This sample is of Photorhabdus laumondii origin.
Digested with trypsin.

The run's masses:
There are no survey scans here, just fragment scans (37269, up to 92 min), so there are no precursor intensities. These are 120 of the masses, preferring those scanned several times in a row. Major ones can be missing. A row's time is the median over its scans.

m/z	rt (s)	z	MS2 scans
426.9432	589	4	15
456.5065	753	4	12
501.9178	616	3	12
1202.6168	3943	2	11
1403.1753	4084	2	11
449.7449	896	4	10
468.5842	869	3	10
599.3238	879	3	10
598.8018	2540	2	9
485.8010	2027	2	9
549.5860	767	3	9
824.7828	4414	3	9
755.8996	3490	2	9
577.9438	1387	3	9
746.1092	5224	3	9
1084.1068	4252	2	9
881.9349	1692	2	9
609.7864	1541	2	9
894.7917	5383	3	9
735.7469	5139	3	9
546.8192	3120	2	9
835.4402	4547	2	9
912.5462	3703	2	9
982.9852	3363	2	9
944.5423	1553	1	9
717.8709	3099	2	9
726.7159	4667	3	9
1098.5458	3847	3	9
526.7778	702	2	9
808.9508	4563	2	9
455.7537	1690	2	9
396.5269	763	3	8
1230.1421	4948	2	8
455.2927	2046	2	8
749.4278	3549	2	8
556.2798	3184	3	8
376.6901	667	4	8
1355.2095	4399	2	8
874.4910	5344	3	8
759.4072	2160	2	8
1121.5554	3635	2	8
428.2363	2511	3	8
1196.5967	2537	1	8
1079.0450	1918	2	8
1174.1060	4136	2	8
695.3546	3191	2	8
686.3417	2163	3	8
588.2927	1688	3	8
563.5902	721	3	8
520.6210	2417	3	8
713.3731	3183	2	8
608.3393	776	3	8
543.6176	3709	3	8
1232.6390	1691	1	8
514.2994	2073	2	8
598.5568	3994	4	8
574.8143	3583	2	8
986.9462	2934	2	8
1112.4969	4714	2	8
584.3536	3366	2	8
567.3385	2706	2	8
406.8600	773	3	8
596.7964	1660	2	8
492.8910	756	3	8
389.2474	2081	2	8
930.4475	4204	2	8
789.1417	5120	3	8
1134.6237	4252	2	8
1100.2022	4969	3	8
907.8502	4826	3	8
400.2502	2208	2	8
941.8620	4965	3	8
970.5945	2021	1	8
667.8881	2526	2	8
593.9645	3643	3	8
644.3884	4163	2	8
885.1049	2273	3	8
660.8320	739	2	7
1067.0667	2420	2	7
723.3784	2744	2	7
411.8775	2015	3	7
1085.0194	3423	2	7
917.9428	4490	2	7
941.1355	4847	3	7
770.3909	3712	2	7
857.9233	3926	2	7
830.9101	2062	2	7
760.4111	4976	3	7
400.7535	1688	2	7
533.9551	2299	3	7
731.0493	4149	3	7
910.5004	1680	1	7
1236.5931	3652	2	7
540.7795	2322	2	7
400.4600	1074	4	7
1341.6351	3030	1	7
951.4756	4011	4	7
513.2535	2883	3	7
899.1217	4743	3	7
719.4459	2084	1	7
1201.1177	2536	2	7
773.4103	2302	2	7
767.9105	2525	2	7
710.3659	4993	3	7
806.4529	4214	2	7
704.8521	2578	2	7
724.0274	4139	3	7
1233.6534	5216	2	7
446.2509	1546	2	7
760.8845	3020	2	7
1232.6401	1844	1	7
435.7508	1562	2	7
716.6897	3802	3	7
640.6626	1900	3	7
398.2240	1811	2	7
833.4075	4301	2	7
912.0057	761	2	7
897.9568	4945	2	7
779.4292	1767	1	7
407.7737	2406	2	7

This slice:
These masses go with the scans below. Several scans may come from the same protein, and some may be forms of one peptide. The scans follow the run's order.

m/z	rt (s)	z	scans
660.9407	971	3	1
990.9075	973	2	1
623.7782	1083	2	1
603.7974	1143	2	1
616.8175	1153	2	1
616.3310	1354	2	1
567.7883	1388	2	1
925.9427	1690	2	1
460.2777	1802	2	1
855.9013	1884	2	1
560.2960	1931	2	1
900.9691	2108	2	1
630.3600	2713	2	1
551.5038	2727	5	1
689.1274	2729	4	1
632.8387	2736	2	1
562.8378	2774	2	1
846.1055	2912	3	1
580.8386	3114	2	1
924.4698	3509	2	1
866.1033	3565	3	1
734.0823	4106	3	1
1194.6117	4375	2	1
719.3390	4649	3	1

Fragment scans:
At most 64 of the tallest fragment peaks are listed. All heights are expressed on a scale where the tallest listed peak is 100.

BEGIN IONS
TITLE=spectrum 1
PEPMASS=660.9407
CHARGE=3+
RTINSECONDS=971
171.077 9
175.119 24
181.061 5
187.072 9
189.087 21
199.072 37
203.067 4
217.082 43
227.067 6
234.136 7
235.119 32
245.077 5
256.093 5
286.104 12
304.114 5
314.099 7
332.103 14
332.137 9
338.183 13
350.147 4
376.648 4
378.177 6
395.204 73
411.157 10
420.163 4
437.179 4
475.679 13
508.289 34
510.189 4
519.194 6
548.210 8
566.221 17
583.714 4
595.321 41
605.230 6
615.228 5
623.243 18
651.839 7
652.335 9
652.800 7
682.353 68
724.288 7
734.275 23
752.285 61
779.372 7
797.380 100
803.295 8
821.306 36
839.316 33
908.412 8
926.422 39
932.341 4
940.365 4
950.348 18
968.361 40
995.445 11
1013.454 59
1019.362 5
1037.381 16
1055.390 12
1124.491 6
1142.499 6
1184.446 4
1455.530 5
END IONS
Marked peaks: [(175.119, "y1 +R"), (338.183, "y2 +Y"), (395.204, "y3 +G"), (508.289, "y4 +I"), (595.321, "y5 +S"), (682.353, "y6 +S"), (797.380, "y7 +D"), (926.422, "y8 +E"), (1013.454, "y9 +S"), (1142.499, "y10 +E"), (235.119, "b2 +HP"), (350.147, "b3 +D"), (437.179, "b4 +S"), (566.221, "b5 +E"), (623.243, "b6 +G"), (752.285, "b7 +E"), (376.648, "b7++"), (839.316, "b8 +S"), (420.163, "b8++"), (968.361, "b9 +E"), (1055.390, "b10 +S"), (1184.446, "b11 +E"), (378.177, "y3-NH3"), (779.372, "y7-H2O"), (908.412, "y8-H2O"), (995.445, "y9-H2O"), (1124.491, "y10-H2O"), (332.137, "b3-H2O"), (548.210, "b5-H2O"), (605.230, "b6-H2O"), (734.275, "b7-H2O"), (821.306, "b8-H2O"), (411.157, "b8-H2O++"), (950.348, "b9-H2O"), (475.679, "b9-H2O++"), (1037.381, "b10-H2O"), (519.194, "b10-H2O++"), (583.714, "b11-H2O++"), (724.288, "a7"), (940.365, "a9"), (187.072, "internal EG"), (189.087, "internal SE-CO"), (199.072, "internal SE-H2O"), (203.067, "internal DS"), (217.082, "internal SE"), (227.067, "internal ED-H2O"), (245.077, "internal ED"), (286.104, "internal SES-H2O"), (304.114, "internal SES"), (615.228, "internal PDSEGE")]
Ranked matches:
- HPDSEGESESEDSSIGYR (confident, 99%)

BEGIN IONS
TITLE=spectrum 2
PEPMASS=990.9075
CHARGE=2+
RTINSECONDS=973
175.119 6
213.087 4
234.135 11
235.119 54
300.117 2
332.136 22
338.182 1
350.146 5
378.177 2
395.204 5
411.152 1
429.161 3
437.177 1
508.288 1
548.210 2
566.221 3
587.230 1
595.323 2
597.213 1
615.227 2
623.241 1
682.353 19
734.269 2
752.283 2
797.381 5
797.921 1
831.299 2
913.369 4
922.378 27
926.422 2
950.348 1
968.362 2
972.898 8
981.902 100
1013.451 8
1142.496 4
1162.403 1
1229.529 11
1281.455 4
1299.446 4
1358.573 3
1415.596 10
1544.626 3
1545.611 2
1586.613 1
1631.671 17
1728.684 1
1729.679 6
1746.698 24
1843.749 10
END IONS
The same neutral mass as scan 1, at another charge and at about the same time. Shared peaks include scan 1's y3, y4, y5, y6, y7, y8, y9 and y10.
Marked peaks: [(175.119, "y1 +R"), (338.182, "y2 +Y"), (395.204, "y3 +G"), (508.288, "y4 +I"), (595.323, "y5 +S"), (682.353, "y6 +S"), (797.381, "y7 +D"), (926.422, "y8 +E"), (1013.451, "y9 +S"), (1142.496, "y10 +E"), (1229.529, "y11 +S"), (1358.573, "y12 +E"), (1415.596, "y13 +G"), (1544.626, "y14 +E"), (1631.671, "y15 +S"), (1746.698, "y16 +D"), (1843.749, "y17 +P"), (922.378, "y17++"), (235.119, "b2 +HP"), (350.146, "b3 +D"), (437.177, "b4 +S"), (566.221, "b5 +E"), (623.241, "b6 +G"), (752.283, "b7 +E"), (968.362, "b9 +SE"), (1586.613, "b15"), (378.177, "y3-NH3"), (1728.684, "y16-H2O"), (1729.679, "y16-NH3"), (913.369, "y17-H2O++"), (332.136, "b3-H2O"), (548.210, "b5-H2O"), (734.269, "b7-H2O"), (950.348, "b9-H2O"), (1281.455, "b12-H2O"), (981.902, "prec-H2O++"), (213.087, "internal PD"), (300.117, "internal PDS"), (429.161, "internal PDSE"), (615.227, "internal PDSEGE"), (1545.611, "y14 M+1")]
Ranked matches:
- HPDSEGESESEDSSIGYR (confident, 99%)

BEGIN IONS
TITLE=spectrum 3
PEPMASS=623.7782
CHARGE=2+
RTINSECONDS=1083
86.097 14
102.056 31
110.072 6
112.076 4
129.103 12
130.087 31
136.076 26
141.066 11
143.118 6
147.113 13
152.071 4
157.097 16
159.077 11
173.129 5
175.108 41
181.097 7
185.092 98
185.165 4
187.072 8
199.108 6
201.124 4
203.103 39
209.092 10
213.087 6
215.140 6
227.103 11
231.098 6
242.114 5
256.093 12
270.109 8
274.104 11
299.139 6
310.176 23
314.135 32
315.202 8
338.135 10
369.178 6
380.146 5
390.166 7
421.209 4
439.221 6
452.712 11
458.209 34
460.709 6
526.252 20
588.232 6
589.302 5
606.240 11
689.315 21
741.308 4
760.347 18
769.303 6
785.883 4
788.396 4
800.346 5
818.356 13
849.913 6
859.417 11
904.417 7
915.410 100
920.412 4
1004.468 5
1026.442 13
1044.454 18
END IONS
Marked peaks: [(147.113, "y1 +K"), (310.176, "y2 +Y"), (439.221, "y3 +E"), (526.252, "y4 +S"), (689.315, "y5 +Y"), (818.356, "y6 +E"), (915.410, "y7 +P"), (458.209, "y7++"), (1044.454, "y8 +E"), (203.103, "b2 +TT"), (129.103, "y1-H2O"), (130.087, "y1-NH3"), (421.209, "y3-H2O"), (800.346, "y6-H2O"), (1026.442, "y8-H2O"), (185.092, "b2-H2O"), (314.135, "b3-H2O"), (175.108, "a2"), (199.108, "internal EP-CO"), (209.092, "internal EP-H2O"), (213.087, "internal TE-H2O"), (227.103, "internal EP"), (231.098, "internal TE"), (380.146, "internal EYS"), (390.166, "internal PEY"), (606.240, "internal PEYSE"), (769.303, "internal PEYSEY"), (102.056, "E immonium"), (136.076, "Y immonium")]
Ranked matches:
- TTEPEYSEYK (confident, 99%)

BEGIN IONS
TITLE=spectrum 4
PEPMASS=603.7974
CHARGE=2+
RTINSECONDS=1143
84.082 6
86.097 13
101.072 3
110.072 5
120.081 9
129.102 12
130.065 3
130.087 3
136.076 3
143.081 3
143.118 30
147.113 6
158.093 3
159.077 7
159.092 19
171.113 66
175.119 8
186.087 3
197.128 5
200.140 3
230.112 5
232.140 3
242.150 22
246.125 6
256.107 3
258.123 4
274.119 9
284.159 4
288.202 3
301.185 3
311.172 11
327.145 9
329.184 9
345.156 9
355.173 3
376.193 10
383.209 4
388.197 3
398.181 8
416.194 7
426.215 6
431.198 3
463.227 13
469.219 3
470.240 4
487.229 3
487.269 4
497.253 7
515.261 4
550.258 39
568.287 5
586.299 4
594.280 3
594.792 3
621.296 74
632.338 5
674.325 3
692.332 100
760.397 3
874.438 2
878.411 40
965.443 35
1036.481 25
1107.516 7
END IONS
Marked peaks: [(175.119, "y1 +R"), (232.140, "y2 +G"), (376.193, "y4 +GS"), (463.227, "y5 +S"), (550.258, "y6 +S"), (621.296, "y7 +A"), (692.332, "y8 +A"), (878.411, "y9 +W"), (965.443, "y10 +S"), (1036.481, "y11 +A"), (1107.516, "y12 +A"), (171.113, "b2 +VA"), (242.150, "b3 +A"), (329.184, "b4 +S"), (515.261, "b5 +W"), (586.299, "b6 +A"), (158.093, "y1-NH3"), (674.325, "y8-H2O"), (431.198, "y9-NH3++"), (311.172, "b4-H2O"), (497.253, "b5-H2O"), (568.287, "b6-H2O"), (143.118, "a2"), (301.185, "a4"), (487.269, "a5"), (594.792, "prec-H2O++"), (143.081, "internal AA"), (159.077, "internal AS"), (230.112, "internal AAS"), (246.125, "internal SW-CO"), (256.107, "internal SW-H2O"), (258.123, "internal WA"), (274.119, "internal SW"), (327.145, "internal ASW-H2O"), (345.156, "internal ASW"), (416.194, "internal AASW"), (159.092, "W immonium")]
Ranked matches:
- VAASWAASSGSGR (confident, 99%)

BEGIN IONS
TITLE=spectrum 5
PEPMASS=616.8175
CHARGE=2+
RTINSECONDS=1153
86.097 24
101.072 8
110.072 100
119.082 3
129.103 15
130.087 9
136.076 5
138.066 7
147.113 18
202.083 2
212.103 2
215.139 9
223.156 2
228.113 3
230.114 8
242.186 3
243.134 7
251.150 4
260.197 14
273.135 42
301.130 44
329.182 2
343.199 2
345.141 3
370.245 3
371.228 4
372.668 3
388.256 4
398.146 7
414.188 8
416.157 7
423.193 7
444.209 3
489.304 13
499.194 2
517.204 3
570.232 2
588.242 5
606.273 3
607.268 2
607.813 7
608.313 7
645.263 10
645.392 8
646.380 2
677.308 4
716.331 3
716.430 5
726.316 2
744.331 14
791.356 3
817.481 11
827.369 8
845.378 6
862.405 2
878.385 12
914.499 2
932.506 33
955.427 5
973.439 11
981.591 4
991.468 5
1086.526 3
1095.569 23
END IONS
Marked peaks: [(147.113, "y1 +K"), (260.197, "y2 +L"), (388.256, "y3 +Q"), (489.304, "y4 +T"), (645.392, "y6 +GV"), (716.430, "y7 +A"), (817.481, "y8 +T"), (932.506, "y9 +D"), (1095.569, "y10 +Y"), (301.130, "b2 +HY"), (416.157, "b3 +D"), (517.204, "b4 +T"), (588.242, "b5 +A"), (645.263, "b6 +G"), (744.331, "b7 +V"), (372.668, "b7++"), (845.378, "b8 +T"), (423.193, "b8++"), (973.439, "b9 +Q"), (1086.526, "b10 +L"), (129.103, "y1-H2O"), (130.087, "y1-NH3"), (242.186, "y2-H2O"), (370.245, "y3-H2O"), (371.228, "y3-NH3"), (914.499, "y9-H2O"), (398.146, "b3-H2O"), (499.194, "b4-H2O"), (570.232, "b5-H2O"), (726.316, "b7-H2O"), (827.369, "b8-H2O"), (414.188, "b8-H2O++"), (955.427, "b9-H2O"), (273.135, "a2"), (716.331, "a7"), (607.813, "prec-H2O++"), (212.103, "internal TQ-H2O"), (230.114, "internal TQ"), (329.182, "internal VTQ"), (343.199, "internal TQL"), (345.141, "internal DTAG"), (86.097, "L/I immonium"), (101.072, "Q immonium"), (110.072, "H immonium"), (136.076, "Y immonium"), (608.313, "prec-H2O++ M+1")]
Ranked matches:
- HYDTAGVTQLK (confident, 99%)
Probably co-isolated: ELISNASDAADK/2 at m/z 617.30, with b2 243.134, y6 606.273, y7 677.308, y8 791.356, y9 878.385, y10 991.468

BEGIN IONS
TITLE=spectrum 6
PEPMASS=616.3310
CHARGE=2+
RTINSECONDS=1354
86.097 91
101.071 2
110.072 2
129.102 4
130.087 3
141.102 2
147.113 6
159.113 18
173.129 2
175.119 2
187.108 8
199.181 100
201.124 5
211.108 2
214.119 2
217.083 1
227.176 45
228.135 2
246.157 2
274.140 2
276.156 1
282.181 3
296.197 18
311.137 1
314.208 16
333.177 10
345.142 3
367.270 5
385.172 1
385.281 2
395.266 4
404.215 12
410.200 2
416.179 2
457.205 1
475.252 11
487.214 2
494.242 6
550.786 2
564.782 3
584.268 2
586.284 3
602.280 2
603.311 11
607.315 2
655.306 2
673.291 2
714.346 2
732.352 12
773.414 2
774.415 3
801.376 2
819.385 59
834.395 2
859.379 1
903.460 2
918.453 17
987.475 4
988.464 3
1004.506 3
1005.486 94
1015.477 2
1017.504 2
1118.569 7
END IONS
Marked peaks: [(147.113, "y1 +K"), (276.156, "y2 +E"), (333.177, "y3 +G"), (404.215, "y4 +A"), (475.252, "y5 +A"), (603.311, "y6 +Q"), (732.352, "y7 +E"), (819.385, "y8 +S"), (410.200, "y8++"), (918.453, "y9 +V"), (1005.486, "y10 +S"), (1118.569, "y11 +L"), (227.176, "b2 +LL"), (314.208, "b3 +S"), (129.102, "y1-H2O"), (130.087, "y1-NH3"), (586.284, "y6-NH3"), (714.346, "y7-H2O"), (801.376, "y8-H2O"), (987.475, "y10-H2O"), (988.464, "y10-NH3"), (494.242, "y10-H2O++"), (550.786, "y11-H2O++"), (296.197, "b3-H2O"), (395.266, "b4-H2O"), (199.181, "a2"), (159.113, "internal SV-CO"), (173.129, "internal LS-CO"), (187.108, "internal SV"), (201.124, "internal LS"), (217.083, "internal SE"), (274.140, "internal SVS"), (345.142, "internal SEQ"), (416.179, "internal SEQA"), (86.097, "L/I immonium"), (101.071, "Q immonium")]
Ranked matches:
- LLSVSEQAAGEK (confident, 99%)

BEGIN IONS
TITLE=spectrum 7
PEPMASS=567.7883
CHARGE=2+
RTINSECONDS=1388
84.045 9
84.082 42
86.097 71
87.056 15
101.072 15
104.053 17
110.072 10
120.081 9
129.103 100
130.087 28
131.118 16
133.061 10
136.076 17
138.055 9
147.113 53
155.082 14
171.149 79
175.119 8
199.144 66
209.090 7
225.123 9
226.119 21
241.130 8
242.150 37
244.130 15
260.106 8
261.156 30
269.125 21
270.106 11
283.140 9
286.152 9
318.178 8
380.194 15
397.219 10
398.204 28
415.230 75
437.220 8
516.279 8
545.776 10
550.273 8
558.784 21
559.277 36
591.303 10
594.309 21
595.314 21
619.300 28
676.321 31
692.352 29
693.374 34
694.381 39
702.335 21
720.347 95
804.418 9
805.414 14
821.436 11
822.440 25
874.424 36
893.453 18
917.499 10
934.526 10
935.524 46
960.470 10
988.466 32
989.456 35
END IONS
Marked peaks: [(147.113, "y1 +K"), (261.156, "y2 +N"), (318.178, "y3 +G"), (415.230, "y4 +P"), (516.279, "y5 +T"), (286.152, "b2 +RE"), (619.300, "b4 +WF"), (720.347, "b5 +T"), (874.424, "b7 +PG"), (988.466, "b8 +N"), (129.103, "y1-H2O"), (130.087, "y1-NH3"), (244.130, "y2-NH3"), (397.219, "y4-H2O"), (398.204, "y4-NH3"), (269.125, "b2-NH3"), (702.335, "b5-H2O"), (591.303, "a4"), (692.352, "a5"), (960.470, "a8"), (558.784, "prec-H2O++"), (559.277, "prec-NH3++"), (84.045, "E-H2O immonium"), (84.082, "K-NH3 immonium"), (87.056, "N immonium"), (120.081, "F immonium"), (989.456, "b8 M+1")]
Ranked matches:
- REWFTPGNK (confident, 99%)
Probably co-isolated: VVLQVSSTATK/2 at m/z 566.83, with b2 199.144, y6 594.309, y7 693.374, y8 821.436, y9 934.526

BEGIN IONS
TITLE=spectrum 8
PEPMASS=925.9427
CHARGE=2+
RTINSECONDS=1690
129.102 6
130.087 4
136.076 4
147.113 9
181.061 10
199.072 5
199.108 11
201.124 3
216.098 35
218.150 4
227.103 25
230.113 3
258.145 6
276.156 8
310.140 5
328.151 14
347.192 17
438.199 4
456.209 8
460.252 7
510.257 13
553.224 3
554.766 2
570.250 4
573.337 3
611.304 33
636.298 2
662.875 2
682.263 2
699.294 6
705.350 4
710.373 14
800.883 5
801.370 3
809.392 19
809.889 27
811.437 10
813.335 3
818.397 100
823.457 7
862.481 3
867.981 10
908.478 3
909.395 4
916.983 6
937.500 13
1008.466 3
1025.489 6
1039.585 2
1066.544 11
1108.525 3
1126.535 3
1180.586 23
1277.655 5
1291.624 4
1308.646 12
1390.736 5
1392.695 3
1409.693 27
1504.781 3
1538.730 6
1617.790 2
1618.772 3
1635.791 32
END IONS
Marked peaks: [(147.113, "y1 +K"), (276.156, "y2 +E"), (347.192, "y3 +A"), (510.257, "y4 +Y"), (611.304, "y5 +T"), (710.373, "y6 +V"), (823.457, "y7 +L"), (937.500, "y8 +N"), (1066.544, "y9 +E"), (1180.586, "y10 +N"), (1308.646, "y11 +Q"), (1409.693, "y12 +T"), (705.350, "y12++"), (1538.730, "y13 +E"), (1635.791, "y14 +P"), (818.397, "y14++"), (216.098, "b2 +SQ"), (129.102, "y1-H2O"), (130.087, "y1-NH3"), (258.145, "y2-H2O"), (460.252, "y8-H2O++"), (1291.624, "y11-NH3"), (1617.790, "y14-H2O"), (1618.772, "y14-NH3"), (809.392, "y14-H2O++"), (809.889, "y14-NH3++"), (199.072, "b2-NH3"), (199.108, "internal PE-CO"), (201.124, "internal VT"), (227.103, "internal PE"), (230.113, "internal TQ"), (310.140, "internal PET-H2O"), (328.151, "internal PET"), (456.209, "internal QPET"), (570.250, "internal PETQN"), (699.294, "internal PETQNE"), (136.076, "Y immonium")]
Ranked matches:
- SQPETQNENLVTYAEK (confident, 99%)

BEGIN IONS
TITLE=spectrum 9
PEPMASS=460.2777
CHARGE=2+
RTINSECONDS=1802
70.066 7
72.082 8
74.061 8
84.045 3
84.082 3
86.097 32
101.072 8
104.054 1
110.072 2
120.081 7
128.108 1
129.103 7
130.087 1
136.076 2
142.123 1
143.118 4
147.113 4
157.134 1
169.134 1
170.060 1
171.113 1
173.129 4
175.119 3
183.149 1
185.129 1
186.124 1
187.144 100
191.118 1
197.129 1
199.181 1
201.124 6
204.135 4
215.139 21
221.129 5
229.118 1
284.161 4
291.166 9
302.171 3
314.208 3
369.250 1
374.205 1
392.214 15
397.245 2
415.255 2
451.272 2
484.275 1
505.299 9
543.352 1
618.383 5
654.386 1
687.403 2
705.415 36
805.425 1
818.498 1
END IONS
Marked peaks: [(147.113, "y1 +K"), (204.135, "y2 +G"), (291.166, "y3 +S"), (392.214, "y4 +T"), (505.299, "y5 +I"), (618.383, "y6 +L"), (705.415, "y7 +S"), (818.498, "y8 +L"), (215.139, "b2 +TL"), (302.171, "b3 +S"), (415.255, "b4 +L"), (129.103, "y1-H2O"), (130.087, "y1-NH3"), (186.124, "y2-H2O"), (374.205, "y4-H2O"), (687.403, "y7-H2O"), (197.129, "b2-H2O"), (284.161, "b3-H2O"), (397.245, "b4-H2O"), (74.061, "a1"), (187.144, "a2"), (451.272, "prec-H2O++"), (173.129, "internal LS-CO"), (201.124, "internal LS"), (314.208, "internal LSL"), (84.082, "K-NH3 immonium"), (86.097, "L/I immonium")]
Ranked matches:
- TLSLITSGK (confident, 99%)

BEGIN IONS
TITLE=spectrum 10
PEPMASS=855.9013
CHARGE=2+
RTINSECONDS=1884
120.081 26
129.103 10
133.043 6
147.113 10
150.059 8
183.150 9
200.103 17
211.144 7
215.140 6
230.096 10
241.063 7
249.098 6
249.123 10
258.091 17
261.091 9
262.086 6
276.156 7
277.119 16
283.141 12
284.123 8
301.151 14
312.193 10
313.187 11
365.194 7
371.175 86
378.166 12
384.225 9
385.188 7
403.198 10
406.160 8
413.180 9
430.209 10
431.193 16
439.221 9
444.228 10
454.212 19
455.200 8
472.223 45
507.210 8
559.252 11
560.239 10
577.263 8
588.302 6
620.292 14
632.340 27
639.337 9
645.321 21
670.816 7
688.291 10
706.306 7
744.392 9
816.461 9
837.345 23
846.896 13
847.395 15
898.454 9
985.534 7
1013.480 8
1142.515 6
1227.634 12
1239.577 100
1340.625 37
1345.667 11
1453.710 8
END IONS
Marked peaks: [(147.113, "y1 +K"), (276.156, "y2 +E"), (439.221, "y3 +Y"), (639.337, "y5 +SL"), (898.454, "y8 +TSA"), (1013.480, "y9 +D"), (1142.515, "y10 +E"), (1239.577, "y11 +P"), (620.292, "y11++"), (1340.625, "y12 +T"), (670.816, "y12++"), (1453.710, "y13 +I"), (258.091, "b2 +C(cam)P"), (371.175, "b3 +I"), (472.223, "b4 +T"), (129.103, "y1-H2O"), (454.212, "b4-H2O"), (133.043, "a1"), (230.096, "a2"), (444.228, "a4"), (846.896, "prec-H2O++"), (183.150, "internal PI-CO"), (211.144, "internal PI"), (215.140, "internal IT"), (312.193, "internal PIT"), (847.395, "prec-H2O++ M+1")]
Ranked matches:
- C(cam)PITPEDTSASLYEK (confident, 99%)
Probably co-isolated: LAQAVNQLQVGPASDAK/2 at m/z 855.46, with b3 313.187, b4 384.225, y6 588.302, y7 645.321, y8 744.392, y10 985.534, y12 1227.634

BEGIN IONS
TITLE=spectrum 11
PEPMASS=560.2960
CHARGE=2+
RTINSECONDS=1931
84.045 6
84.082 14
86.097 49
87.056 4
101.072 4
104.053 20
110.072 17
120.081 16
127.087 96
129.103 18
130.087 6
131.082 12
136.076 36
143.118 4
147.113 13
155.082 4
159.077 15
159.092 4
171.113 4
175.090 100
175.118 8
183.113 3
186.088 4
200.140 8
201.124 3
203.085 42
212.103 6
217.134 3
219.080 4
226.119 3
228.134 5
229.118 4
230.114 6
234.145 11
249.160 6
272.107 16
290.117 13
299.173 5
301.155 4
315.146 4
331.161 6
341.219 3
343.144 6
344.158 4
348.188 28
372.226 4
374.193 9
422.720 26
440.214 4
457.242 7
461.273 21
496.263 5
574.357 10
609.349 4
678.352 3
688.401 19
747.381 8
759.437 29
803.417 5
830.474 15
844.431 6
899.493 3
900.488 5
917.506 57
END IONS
Marked peaks: [(147.113, "y1 +K"), (234.145, "y2 +S"), (348.188, "y3 +N"), (461.273, "y4 +L"), (574.357, "y5 +L"), (688.401, "y6 +N"), (759.437, "y7 +A"), (830.474, "y8 +A"), (917.506, "y9 +S"), (203.085, "b2 +AM"), (290.117, "b3 +S"), (129.103, "y1-H2O"), (130.087, "y1-NH3"), (331.161, "y3-NH3"), (899.493, "y9-H2O"), (900.488, "y9-NH3"), (272.107, "b3-H2O"), (343.144, "b4-H2O"), (175.090, "a2"), (131.082, "internal SA-CO"), (159.077, "internal SA"), (186.088, "internal AN"), (200.140, "internal NL-CO"), (212.103, "internal SAA-H2O"), (219.080, "internal MS"), (228.134, "internal NL"), (230.114, "internal SAA"), (299.173, "internal ANL"), (341.219, "internal NLL"), (344.158, "internal SAAN"), (84.082, "K-NH3 immonium"), (86.097, "L/I immonium"), (87.056, "N immonium"), (104.053, "M immonium")]
Ranked matches:
- AMSAANLLNSK (confident, 99%)

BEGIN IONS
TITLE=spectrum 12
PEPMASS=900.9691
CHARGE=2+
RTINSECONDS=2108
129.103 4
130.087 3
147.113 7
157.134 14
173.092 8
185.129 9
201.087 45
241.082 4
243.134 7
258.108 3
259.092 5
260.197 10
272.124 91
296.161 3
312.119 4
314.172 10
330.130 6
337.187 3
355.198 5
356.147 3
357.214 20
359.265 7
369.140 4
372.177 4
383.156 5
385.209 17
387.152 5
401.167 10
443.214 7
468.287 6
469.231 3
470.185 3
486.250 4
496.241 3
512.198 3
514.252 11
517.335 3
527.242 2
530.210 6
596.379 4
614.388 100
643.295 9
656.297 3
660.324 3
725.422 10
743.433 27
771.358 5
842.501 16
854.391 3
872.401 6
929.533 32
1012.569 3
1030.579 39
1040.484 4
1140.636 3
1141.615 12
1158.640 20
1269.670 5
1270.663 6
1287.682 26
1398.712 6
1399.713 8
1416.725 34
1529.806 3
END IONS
Marked peaks: [(147.113, "y1 +K"), (260.197, "y2 +L"), (359.265, "y3 +V"), (517.335, "y5 +GT"), (614.388, "y6 +P"), (743.433, "y7 +E"), (842.501, "y8 +V"), (929.533, "y9 +S"), (1030.579, "y10 +T"), (1158.640, "y11 +Q"), (1287.682, "y12 +E"), (1416.725, "y13 +E"), (1529.806, "y14 +I"), (201.087, "b2 +AE"), (272.124, "b3 +A"), (385.209, "b4 +I"), (514.252, "b5 +E"), (643.295, "b6 +E"), (771.358, "b7 +Q"), (872.401, "b8 +T"), (129.103, "y1-H2O"), (130.087, "y1-NH3"), (596.379, "y6-H2O"), (725.422, "y7-H2O"), (1012.569, "y10-H2O"), (1140.636, "y11-H2O"), (1141.615, "y11-NH3"), (1269.670, "y12-H2O"), (1270.663, "y12-NH3"), (1398.712, "y13-H2O"), (496.241, "b5-H2O"), (854.391, "b8-H2O"), (1040.484, "b10-H2O"), (173.092, "a2"), (357.214, "a4"), (486.250, "a5"), (157.134, "internal AI-CO"), (185.129, "internal AI"), (241.082, "internal EE-H2O"), (243.134, "internal IE"), (258.108, "internal EQ"), (259.092, "internal EE"), (296.161, "internal EAI-H2O"), (314.172, "internal EAI"), (355.198, "internal PGTV"), (369.140, "internal EEQ-H2O"), (372.177, "internal IEE"), (387.152, "internal EEQ"), (443.214, "internal EAIE"), (468.287, "internal PGTVL"), (1399.713, "y13-H2O M+1")]
Ranked matches:
- AEAIEEQTSVEPGTVLK (confident, 99%)

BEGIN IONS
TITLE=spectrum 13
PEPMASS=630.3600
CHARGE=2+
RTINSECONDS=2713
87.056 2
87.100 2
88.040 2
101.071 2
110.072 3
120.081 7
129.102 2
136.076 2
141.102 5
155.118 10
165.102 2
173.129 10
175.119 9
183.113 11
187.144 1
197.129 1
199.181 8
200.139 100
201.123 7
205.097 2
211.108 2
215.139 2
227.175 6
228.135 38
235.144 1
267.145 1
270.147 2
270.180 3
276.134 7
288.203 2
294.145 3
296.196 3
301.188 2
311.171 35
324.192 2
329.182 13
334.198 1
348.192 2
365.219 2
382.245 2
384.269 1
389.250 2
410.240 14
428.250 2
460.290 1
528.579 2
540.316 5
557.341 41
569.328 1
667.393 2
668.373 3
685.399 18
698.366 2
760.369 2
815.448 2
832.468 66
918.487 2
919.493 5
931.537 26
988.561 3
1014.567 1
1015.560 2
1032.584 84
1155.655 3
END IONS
Marked peaks: [(175.119, "y1 +R"), (288.203, "y2 +L"), (389.250, "y3 +T"), (460.290, "y4 +A"), (557.341, "y5 +P"), (685.399, "y6 +Q"), (832.468, "y7 +F"), (931.537, "y8 +V"), (1032.584, "y9 +T"), (228.135, "b2 +NI"), (329.182, "b3 +T"), (428.250, "b4 +V"), (540.316, "y5-NH3"), (667.393, "y6-H2O"), (668.373, "y6-NH3"), (334.198, "y6-H2O++"), (815.448, "y7-NH3"), (1014.567, "y9-H2O"), (1015.560, "y9-NH3"), (211.108, "b2-NH3"), (311.171, "b3-H2O"), (410.240, "b4-H2O"), (87.056, "a1"), (200.139, "a2"), (301.188, "a3"), (173.129, "internal TV-CO"), (183.113, "internal TV-H2O"), (187.144, "internal IT-CO"), (197.129, "internal IT-H2O"), (201.123, "internal TV"), (215.139, "internal IT"), (270.147, "internal PAT"), (276.134, "internal FQ"), (348.192, "internal TVF"), (101.071, "Q immonium"), (120.081, "F immonium")]
Ranked matches:
- NITVFQPATLR (confident, 99%)

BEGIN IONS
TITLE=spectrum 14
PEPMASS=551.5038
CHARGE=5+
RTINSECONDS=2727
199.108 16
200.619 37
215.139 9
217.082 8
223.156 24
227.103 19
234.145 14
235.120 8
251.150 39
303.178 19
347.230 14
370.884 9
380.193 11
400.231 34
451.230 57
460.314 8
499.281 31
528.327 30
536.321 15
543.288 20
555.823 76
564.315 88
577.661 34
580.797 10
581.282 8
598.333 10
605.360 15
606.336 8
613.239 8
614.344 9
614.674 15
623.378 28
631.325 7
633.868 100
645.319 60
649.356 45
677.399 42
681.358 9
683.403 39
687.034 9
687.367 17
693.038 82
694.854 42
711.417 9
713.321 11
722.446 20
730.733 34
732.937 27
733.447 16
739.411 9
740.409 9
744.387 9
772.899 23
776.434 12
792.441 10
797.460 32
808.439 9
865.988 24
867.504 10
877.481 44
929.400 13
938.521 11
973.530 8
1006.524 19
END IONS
Marked peaks: [(303.178, "y3 +AGR"), (400.231, "y4 +P"), (200.619, "y4++"), (528.327, "y5 +K"), (740.409, "y7 +PD"), (499.281, "y9++ +TR"), (555.823, "y10++ +L"), (370.884, "y10+++"), (605.360, "y11++ +V"), (633.868, "y12++ +G"), (683.403, "y13++ +V"), (732.937, "y14++ +V"), (797.460, "y15++ +E"), (865.988, "y16++ +H"), (577.661, "y16+++"), (973.530, "y18++ +SQ"), (649.356, "y18+++"), (693.038, "y19+++ +M"), (730.733, "y20+++ +L"), (251.150, "b2 +HL"), (380.193, "b3 +E"), (451.230, "b4 +A"), (564.315, "b5 +L"), (677.399, "b6 +L"), (808.439, "b7 +M"), (580.797, "b10++ +SQH"), (645.319, "b11++ +E"), (694.854, "b12++ +V"), (744.387, "b13++ +V"), (772.899, "b14++ +G"), (223.156, "a2"), (536.321, "a5"), (215.139, "internal LT"), (733.447, "y14++ M+1")]
Ranked matches:
- HLEALLMSQHEVVGVLTRPDKPAGR (confident, 99%)

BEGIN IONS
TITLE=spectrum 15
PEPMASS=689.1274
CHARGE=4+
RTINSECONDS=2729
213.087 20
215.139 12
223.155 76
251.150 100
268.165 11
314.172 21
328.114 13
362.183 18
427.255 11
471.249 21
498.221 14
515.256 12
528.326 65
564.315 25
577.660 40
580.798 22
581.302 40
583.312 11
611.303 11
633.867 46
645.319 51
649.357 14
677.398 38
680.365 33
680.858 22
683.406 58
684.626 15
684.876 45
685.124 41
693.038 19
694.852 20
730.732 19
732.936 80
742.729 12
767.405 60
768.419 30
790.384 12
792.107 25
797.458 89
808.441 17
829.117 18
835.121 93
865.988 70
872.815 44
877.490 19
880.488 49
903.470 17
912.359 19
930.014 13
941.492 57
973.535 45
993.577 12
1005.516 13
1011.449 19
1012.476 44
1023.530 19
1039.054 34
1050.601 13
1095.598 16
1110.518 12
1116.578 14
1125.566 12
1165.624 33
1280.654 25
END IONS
The same neutral mass as scan 14, in a different charge state and at about the same time. The peaks in common include that scan's y14++, y15++, y16++, y16+++, y18++, y18+++, y19+++ and y20+++.
Marked peaks: [(528.326, "y5"), (633.867, "y12++"), (683.406, "y13++ +V"), (732.936, "y14++ +V"), (797.458, "y15++ +E"), (865.988, "y16++ +H"), (577.660, "y16+++"), (930.014, "y17++ +Q"), (973.535, "y18++ +S"), (649.357, "y18+++"), (1039.054, "y19++ +M"), (693.038, "y19+++"), (1095.598, "y20++ +L"), (730.732, "y20+++"), (792.107, "y22+++ +AL"), (835.121, "y23+++ +E"), (872.815, "y24+++ +L"), (251.150, "b2 +HL"), (564.315, "b5 +EAL"), (677.398, "b6 +L"), (808.441, "b7 +M"), (1023.530, "b9 +SQ"), (580.798, "b10++ +H"), (645.319, "b11++ +E"), (694.852, "b12++ +V"), (742.729, "b20+++"), (362.183, "b3-H2O"), (1005.516, "b9-H2O"), (223.155, "a2"), (684.626, "prec-H2O++++"), (684.876, "prec-NH3++++"), (213.087, "internal PD"), (215.139, "internal LT"), (314.172, "internal LEA"), (427.255, "internal LEAL"), (685.124, "prec-NH3++++ M+1")]
Ranked matches:
- HLEALLMSQHEVVGVLTRPDKPAGR (confident, 99%)

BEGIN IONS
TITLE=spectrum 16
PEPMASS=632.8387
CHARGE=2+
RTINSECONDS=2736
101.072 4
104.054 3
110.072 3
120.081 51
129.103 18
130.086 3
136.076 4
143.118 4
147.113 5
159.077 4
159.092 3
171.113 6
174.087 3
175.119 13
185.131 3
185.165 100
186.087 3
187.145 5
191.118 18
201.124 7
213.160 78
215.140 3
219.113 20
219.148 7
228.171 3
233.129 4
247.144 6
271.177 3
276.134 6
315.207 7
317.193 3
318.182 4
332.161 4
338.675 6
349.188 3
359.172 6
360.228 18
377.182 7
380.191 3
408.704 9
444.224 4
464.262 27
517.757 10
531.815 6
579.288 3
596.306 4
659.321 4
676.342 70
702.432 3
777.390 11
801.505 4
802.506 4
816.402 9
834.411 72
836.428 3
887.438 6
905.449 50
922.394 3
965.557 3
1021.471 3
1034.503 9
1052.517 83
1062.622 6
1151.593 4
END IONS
Marked peaks: [(175.119, "y1 +R"), (317.193, "y3 +AA"), (464.262, "y4 +F"), (579.288, "y5 +D"), (676.342, "y6 +P"), (338.675, "y6++"), (777.390, "y7 +T"), (834.411, "y8 +G"), (905.449, "y9 +A"), (1052.517, "y10 +F"), (1151.593, "y11 +V"), (213.160, "b2 +IV"), (360.228, "b3 +F"), (659.321, "y6-NH3"), (380.191, "y7-H2O++"), (816.402, "y8-H2O"), (408.704, "y8-H2O++"), (887.438, "y9-H2O"), (444.224, "y9-H2O++"), (1034.503, "y10-H2O"), (517.757, "y10-H2O++"), (185.165, "a2"), (159.077, "internal GT"), (191.118, "internal FA-CO"), (219.113, "internal FA"), (219.148, "internal VF-CO"), (247.144, "internal VF"), (276.134, "internal FAG"), (318.182, "internal VFA"), (377.182, "internal FAGT"), (120.081, "F immonium")]
Ranked matches:
- IVFAGTPDFAAR (confident, 99%)

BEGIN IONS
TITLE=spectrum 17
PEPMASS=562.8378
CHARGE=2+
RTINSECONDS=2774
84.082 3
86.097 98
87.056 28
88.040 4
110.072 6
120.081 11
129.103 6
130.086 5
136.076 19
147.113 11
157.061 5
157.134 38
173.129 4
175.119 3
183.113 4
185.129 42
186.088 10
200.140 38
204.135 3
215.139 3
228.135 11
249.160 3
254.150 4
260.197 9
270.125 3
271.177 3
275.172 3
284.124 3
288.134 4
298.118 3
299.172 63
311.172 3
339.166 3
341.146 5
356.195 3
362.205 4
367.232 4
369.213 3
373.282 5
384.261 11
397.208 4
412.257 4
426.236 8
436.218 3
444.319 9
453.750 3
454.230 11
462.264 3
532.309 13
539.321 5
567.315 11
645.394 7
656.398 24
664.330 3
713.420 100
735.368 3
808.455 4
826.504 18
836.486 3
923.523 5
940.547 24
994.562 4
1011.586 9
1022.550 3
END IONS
Marked peaks: [(147.113, "y1 +K"), (260.197, "y2 +L"), (373.282, "y3 +L"), (444.319, "y4 +A"), (656.398, "y6 +PD"), (713.420, "y7 +G"), (826.504, "y8 +I"), (940.547, "y9 +N"), (1011.586, "y10 +A"), (185.129, "b2 +LA"), (299.172, "b3 +N"), (412.257, "b4 +I"), (129.103, "y1-H2O"), (130.086, "y1-NH3"), (923.523, "y9-NH3"), (462.264, "y9-NH3++"), (994.562, "y10-NH3"), (664.330, "b7-NH3"), (735.368, "b8-NH3"), (157.134, "a2"), (271.177, "a3"), (384.261, "a4"), (186.088, "internal AN"), (200.140, "internal NI-CO"), (228.135, "internal NI"), (284.124, "internal PDA"), (341.146, "internal GPDA"), (356.195, "internal ANIG"), (397.208, "internal PDAL"), (84.082, "K-NH3 immonium"), (86.097, "L/I immonium"), (87.056, "N immonium"), (88.040, "D immonium")]
Ranked matches:
- LANIGPDALLK (confident, 99%)
Probably co-isolated: EWYIGLSAGK/2 at m/z 562.29, with y2 204.135, y3 275.172, y4 362.205, y6 532.309, y7 645.394, y8 808.455

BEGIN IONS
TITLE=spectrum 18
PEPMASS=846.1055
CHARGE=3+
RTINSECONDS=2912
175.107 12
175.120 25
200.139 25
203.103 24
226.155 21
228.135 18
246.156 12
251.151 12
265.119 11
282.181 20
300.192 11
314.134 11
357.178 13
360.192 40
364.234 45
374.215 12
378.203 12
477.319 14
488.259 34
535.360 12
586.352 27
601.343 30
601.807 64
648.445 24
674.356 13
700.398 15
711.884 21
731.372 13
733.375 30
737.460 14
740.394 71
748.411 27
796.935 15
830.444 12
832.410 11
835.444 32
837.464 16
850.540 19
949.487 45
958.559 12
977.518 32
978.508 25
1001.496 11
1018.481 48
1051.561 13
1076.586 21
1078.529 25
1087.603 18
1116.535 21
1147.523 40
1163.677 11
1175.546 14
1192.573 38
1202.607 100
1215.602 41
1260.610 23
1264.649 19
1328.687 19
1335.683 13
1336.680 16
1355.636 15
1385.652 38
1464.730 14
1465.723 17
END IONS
Marked peaks: [(175.120, "y1 +R"), (246.156, "y2 +A"), (374.215, "y3 +Q"), (488.259, "y4 +N"), (601.343, "y5 +L"), (748.411, "y6 +F"), (835.444, "y7 +S"), (949.487, "y8 +N"), (1078.529, "y9 +E"), (1192.573, "y10 +N"), (1355.636, "y11 +Y"), (203.103, "b2 +TT"), (737.460, "b7"), (850.540, "b8 +I"), (1175.546, "y10-NH3"), (1163.677, "b11-H2O"), (175.107, "a2"), (535.360, "internal PKPVL"), (648.445, "internal PKPVLI")]
Ranked matches:
- TTPKPVLITETYNENSFLNQAR (confident, 99%)
Probably co-isolated: LLHIVDEATNPWGVK/2 at m/z 846.46, with b3 364.234, b4 477.319, y9 1001.496, y10 1116.535, y11 1215.602, y12 1328.687

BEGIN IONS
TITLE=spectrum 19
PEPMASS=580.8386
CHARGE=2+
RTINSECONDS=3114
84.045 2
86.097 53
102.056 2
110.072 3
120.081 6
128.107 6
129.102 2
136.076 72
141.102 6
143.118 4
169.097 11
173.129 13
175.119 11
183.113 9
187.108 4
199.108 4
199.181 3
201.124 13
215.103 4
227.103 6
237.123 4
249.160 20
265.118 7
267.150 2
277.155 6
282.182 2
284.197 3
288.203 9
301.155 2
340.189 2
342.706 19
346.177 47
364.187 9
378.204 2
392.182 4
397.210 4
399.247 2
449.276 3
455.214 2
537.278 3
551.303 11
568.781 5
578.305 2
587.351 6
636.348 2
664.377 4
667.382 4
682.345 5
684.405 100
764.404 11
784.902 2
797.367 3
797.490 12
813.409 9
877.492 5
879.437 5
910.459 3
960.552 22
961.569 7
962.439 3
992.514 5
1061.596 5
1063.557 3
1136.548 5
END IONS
Marked peaks: [(175.119, "y1 +R"), (288.203, "y2 +L"), (587.351, "y5 +GLE"), (684.405, "y6 +P"), (342.706, "y6++"), (797.490, "y7 +L"), (399.247, "y7++"), (960.552, "y8 +Y"), (1061.596, "y9 +T"), (201.124, "b2 +VT"), (364.187, "b3 +Y"), (667.382, "y6-NH3"), (183.113, "b2-H2O"), (346.177, "b3-H2O"), (173.129, "a2"), (237.123, "internal TY-CO"), (249.160, "internal YL-CO"), (265.118, "internal TY"), (277.155, "internal YL"), (378.204, "internal TYL"), (397.210, "internal PGLE"), (84.045, "E-H2O immonium"), (86.097, "L/I immonium"), (102.056, "E immonium"), (136.076, "Y immonium"), (961.569, "y8 M+1")]
Ranked matches:
- VTYLPGLELR (confident, 99%)

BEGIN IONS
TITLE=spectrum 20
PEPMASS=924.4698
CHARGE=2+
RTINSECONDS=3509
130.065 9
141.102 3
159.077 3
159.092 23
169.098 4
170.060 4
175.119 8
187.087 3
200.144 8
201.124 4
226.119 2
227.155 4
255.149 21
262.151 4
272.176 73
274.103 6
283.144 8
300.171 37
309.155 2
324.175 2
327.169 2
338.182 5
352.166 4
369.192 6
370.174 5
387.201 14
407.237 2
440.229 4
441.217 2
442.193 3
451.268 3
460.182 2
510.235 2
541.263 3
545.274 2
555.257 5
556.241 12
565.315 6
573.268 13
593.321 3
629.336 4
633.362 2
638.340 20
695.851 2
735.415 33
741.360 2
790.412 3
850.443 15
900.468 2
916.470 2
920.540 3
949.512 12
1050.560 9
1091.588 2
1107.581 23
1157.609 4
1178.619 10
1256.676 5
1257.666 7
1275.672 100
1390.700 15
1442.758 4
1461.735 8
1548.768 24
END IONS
Marked peaks: [(175.119, "y1 +R"), (338.182, "y2 +Y"), (451.268, "y3 +L"), (565.315, "y4 +N"), (735.415, "y6 +GL"), (850.443, "y7 +D"), (949.512, "y8 +V"), (1050.560, "y9 +T"), (1107.581, "y10 +G"), (1178.619, "y11 +A"), (1275.672, "y12 +P"), (638.340, "y12++"), (1390.700, "y13 +D"), (695.851, "y13++"), (1461.735, "y14 +A"), (1548.768, "y15 +S"), (300.171, "b2 +WL"), (387.201, "b3 +S"), (573.268, "b5 +AD"), (741.360, "b7 +PA"), (1257.666, "y12-H2O"), (629.336, "y12-H2O++"), (369.192, "b3-H2O"), (440.229, "b4-H2O"), (555.257, "b5-H2O"), (272.176, "a2"), (545.274, "a5"), (141.102, "internal PA-CO"), (159.077, "internal SA"), (169.098, "internal PA"), (201.124, "internal LS"), (226.119, "internal PAG"), (274.103, "internal SAD"), (327.169, "internal PAGT"), (541.263, "internal PAGTVD"), (159.092, "W immonium")]
Ranked matches:
- WLSADPAGTVDGLNLYR (confident, 99%)

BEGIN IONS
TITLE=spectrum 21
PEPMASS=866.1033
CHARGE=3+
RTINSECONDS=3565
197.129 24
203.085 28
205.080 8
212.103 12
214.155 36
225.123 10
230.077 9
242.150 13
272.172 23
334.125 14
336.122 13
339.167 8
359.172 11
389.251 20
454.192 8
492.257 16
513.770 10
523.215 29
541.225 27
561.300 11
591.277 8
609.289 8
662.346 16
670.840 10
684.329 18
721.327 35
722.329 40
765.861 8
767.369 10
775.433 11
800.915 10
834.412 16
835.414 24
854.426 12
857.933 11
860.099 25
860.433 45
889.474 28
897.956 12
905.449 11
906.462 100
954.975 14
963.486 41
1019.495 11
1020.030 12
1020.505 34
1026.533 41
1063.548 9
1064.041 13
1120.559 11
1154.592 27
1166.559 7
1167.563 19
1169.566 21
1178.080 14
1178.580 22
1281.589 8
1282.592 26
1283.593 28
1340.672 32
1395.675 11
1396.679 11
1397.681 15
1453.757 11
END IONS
Marked peaks: [(389.251, "y3 +TLR"), (561.300, "y5 +GD"), (662.346, "y6 +T"), (775.433, "y7 +L"), (889.474, "y8 +N"), (1026.533, "y9 +H"), (513.770, "y9++"), (1154.592, "y10 +Q"), (1340.672, "y11 +W"), (670.840, "y11++"), (1453.757, "y12 +L"), (800.915, "y13++ +F"), (857.933, "y14++ +N"), (906.462, "y15++ +P"), (963.486, "y16++ +N"), (1020.030, "y17++ +I"), (1063.548, "y18++ +S"), (1120.559, "y19++ +N"), (1178.080, "y20++ +D"), (242.150, "b2 +QL"), (897.956, "y15-NH3++"), (954.975, "y16-NH3++"), (1169.566, "y20-NH3++"), (225.123, "b2-NH3"), (339.167, "b3-H2O"), (454.192, "b4-NH3"), (541.225, "b5-NH3"), (767.369, "b7-H2O"), (214.155, "a2"), (860.099, "prec-H2O+++"), (860.433, "prec-NH3+++"), (212.103, "internal NP"), (230.077, "internal DN"), (359.172, "internal PNF"), (1064.041, "y18++ M+1"), (1178.580, "y20++ M+1")]
Ranked matches:
- QLDNSINPNFLWQHNLTGDTLR (confident, 99%)

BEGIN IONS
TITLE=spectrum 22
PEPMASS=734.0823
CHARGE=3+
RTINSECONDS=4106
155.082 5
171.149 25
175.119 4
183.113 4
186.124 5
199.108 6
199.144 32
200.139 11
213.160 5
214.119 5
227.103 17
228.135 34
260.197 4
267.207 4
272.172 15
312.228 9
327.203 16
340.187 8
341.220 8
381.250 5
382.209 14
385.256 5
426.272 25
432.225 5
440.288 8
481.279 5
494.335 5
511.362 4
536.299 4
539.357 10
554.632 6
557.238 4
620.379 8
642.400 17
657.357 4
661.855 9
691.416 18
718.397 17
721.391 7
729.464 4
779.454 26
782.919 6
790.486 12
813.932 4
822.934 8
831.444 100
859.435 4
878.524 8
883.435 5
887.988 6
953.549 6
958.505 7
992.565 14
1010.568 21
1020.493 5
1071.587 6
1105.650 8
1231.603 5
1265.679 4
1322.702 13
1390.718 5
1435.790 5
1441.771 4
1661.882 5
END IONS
Marked peaks: [(175.119, "y1 +R"), (272.172, "y2 +P"), (385.256, "y3 +L"), (642.400, "y6 +GSL"), (779.454, "y7 +H"), (992.565, "y9 +NV"), (1105.650, "y10 +L"), (1265.679, "y11 +C(cam)"), (661.855, "y12++ +G"), (1435.790, "y13 +L"), (718.397, "y13++"), (782.919, "y14++ +E"), (1661.882, "y15 +P"), (831.444, "y15++"), (887.988, "y16++ +I"), (199.144, "b2 +VV"), (312.228, "b3 +L"), (426.272, "b4 +N"), (539.357, "b5 +I"), (822.934, "y15-NH3++"), (171.149, "a2"), (511.362, "a5"), (186.124, "internal NV-CO"), (199.108, "internal PE-CO"), (200.139, "internal LN-CO"), (213.160, "internal VL"), (214.119, "internal NV"), (227.103, "internal PE"), (228.135, "internal LN"), (327.203, "internal VLN"), (340.187, "internal IPE"), (341.220, "internal LNI"), (440.288, "internal VLNI"), (557.238, "internal PELGC(cam)")]
Ranked matches:
- VVLNIPELGC(cam)LNVHGSLLPR (confident, 99%)

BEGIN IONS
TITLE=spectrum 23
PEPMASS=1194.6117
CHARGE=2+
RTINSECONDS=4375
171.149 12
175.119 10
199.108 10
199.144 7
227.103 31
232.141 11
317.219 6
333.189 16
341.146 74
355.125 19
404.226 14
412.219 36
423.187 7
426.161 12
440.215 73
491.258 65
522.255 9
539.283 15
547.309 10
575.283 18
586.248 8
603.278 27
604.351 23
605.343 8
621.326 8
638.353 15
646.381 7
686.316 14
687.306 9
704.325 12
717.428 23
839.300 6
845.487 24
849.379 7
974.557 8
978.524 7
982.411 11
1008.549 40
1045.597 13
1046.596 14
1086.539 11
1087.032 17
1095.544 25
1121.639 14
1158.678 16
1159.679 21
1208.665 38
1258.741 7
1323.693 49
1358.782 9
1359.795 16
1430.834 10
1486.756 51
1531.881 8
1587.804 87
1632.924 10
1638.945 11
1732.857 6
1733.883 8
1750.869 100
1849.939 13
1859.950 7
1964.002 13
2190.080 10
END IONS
Marked peaks: [(175.119, "y1 +R"), (232.141, "y2 +G"), (333.189, "y3 +T"), (404.226, "y4 +A"), (491.258, "y5 +S"), (717.428, "y7 +LI"), (845.487, "y8 +Q"), (1008.549, "y9 +Y"), (1121.639, "y10 +L"), (1208.665, "y11 +S"), (1323.693, "y12 +D"), (1486.756, "y13 +Y"), (1587.804, "y14 +T"), (1750.869, "y15 +Y"), (1849.939, "y16 +V"), (2190.080, "y19 +PEN"), (1095.544, "y19++"), (199.144, "b2 +VV"), (539.283, "b5 +PEN"), (638.353, "b6 +V"), (1732.857, "y15-H2O"), (1086.539, "y19-H2O++"), (1087.032, "y19-NH3++"), (522.255, "b5-NH3"), (621.326, "b6-NH3"), (171.149, "a2"), (199.108, "internal PE-CO"), (227.103, "internal PE"), (341.146, "internal PEN"), (440.215, "internal VPEN"), (603.278, "internal PENVY"), (704.325, "internal PENVYT"), (1733.883, "y15-H2O M+1")]
Ranked matches:
- VVPENVYTYDSLYQLISATGR (confident, 99%)

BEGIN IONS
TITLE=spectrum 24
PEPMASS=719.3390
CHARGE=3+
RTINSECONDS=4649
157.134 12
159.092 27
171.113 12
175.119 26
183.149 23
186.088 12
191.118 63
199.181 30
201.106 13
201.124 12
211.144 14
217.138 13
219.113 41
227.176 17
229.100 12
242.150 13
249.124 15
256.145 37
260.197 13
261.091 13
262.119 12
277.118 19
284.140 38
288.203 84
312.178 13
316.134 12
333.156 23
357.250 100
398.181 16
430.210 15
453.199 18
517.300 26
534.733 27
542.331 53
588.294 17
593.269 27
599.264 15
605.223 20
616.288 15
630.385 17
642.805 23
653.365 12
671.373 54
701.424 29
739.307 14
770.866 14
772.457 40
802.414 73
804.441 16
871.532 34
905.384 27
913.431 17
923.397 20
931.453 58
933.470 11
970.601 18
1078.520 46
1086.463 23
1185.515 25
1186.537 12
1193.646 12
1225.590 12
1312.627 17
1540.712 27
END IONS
Marked peaks: [(260.197, "y2 +IK"), (357.250, "y3 +P"), (542.331, "y5 +GQ"), (671.373, "y6 +E"), (802.414, "y7 +M"), (931.453, "y8 +E"), (1312.627, "y11 +SFF"), (1540.712, "y13 +PM"), (770.866, "y13++"), (219.113, "b2 +AF"), (333.156, "b3 +N"), (430.210, "b4 +P"), (616.288, "b5 +W"), (653.365, "y6-H2O"), (599.264, "b5-NH3"), (191.118, "a2"), (588.294, "a5"), (183.149, "internal PI-CO"), (186.088, "internal GQ"), (201.106, "internal PM-CO"), (211.144, "internal PI"), (229.100, "internal PM"), (249.124, "internal FE-CO"), (256.145, "internal PW-CO"), (261.091, "internal EM"), (262.119, "internal FN"), (277.118, "internal FE"), (284.140, "internal PW"), (316.134, "internal PMS"), (398.181, "internal NPW"), (739.307, "internal PMSFFE"), (159.092, "W immonium")]
Ranked matches:
- AFNPWPMSFFEMEGQPIK (confident, 99%)

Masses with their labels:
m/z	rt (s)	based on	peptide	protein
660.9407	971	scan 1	HPDSEGESESEDSSIGYR	RHS repeat protein (A0A6L9JGI5)
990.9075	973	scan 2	HPDSEGESESEDSSIGYR	RHS repeat protein (A0A6L9JGI5)
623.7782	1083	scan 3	TTEPEYSEYK	RHS repeat protein (A0A6L9JGI5)
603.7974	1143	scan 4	VAASWAASSGSGR	RHS repeat protein (A0A6L9JGI5)
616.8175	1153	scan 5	HYDTAGVTQLK	RHS repeat protein (A0A6L9JGI5)
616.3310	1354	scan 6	LLSVSEQAAGEK	RHS repeat protein (A0A6L9JGI5)
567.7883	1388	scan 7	REWFTPGNK	fmt
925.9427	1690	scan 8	SQPETQNENLVTYAEK	fmt
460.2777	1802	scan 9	TLSLITSGK	fmt
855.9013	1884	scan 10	C(cam)PITPEDTSASLYEK	fmt
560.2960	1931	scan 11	AMSAANLLNSK	fmt
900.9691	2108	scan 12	AEAIEEQTSVEPGTVLK	fmt
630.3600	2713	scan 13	NITVFQPATLR	fmt
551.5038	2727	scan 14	HLEALLMSQHEVVGVLTRPDKPAGR	fmt
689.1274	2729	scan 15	HLEALLMSQHEVVGVLTRPDKPAGR	fmt
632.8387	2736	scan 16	IVFAGTPDFAAR	fmt
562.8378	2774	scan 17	LANIGPDALLK	fmt
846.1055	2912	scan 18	TTPKPVLITETYNENSFLNQAR	RHS repeat protein (A0A6L9JGI5)
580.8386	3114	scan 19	VTYLPGLELR	RHS repeat protein (A0A6L9JGI5)
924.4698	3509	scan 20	WLSADPAGTVDGLNLYR	RHS repeat protein (A0A6L9JGI5)
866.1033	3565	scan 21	QLDNSINPNFLWQHNLTGDTLR	RHS repeat protein (A0A6L9JGI5)
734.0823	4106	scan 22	VVLNIPELGC(cam)LNVHGSLLPR	fmt
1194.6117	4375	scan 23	VVPENVYTYDSLYQLISATGR	RHS repeat protein (A0A6L9JGI5)
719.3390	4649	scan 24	AFNPWPMSFFEMEGQPIK	fmt

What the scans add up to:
- Scans 1, 2, 3, 4, 5, 6, 18, 19, 20, 21 and 23: 10 peptides of RHS repeat protein (GPY51_03415, A0A6L9JGI5). These scans cover residues 67-88, 131-142, 171-181, 349-369, 518-527, 646-662, 686-703, 753-765, 840-849 and 881-902 of its 959 residues.
- Scans 7, 8, 9, 10, 11, 12, 13, 14, 15, 16, 17, 22 and 24: 12 peptides of Methionyl-tRNA formyltransferase (fmt, Q7MYI1). These scans cover residues 7-43, 60-70, 98-117, 157-207, 230-247, 251-267 and 294-313 of its 315 residues.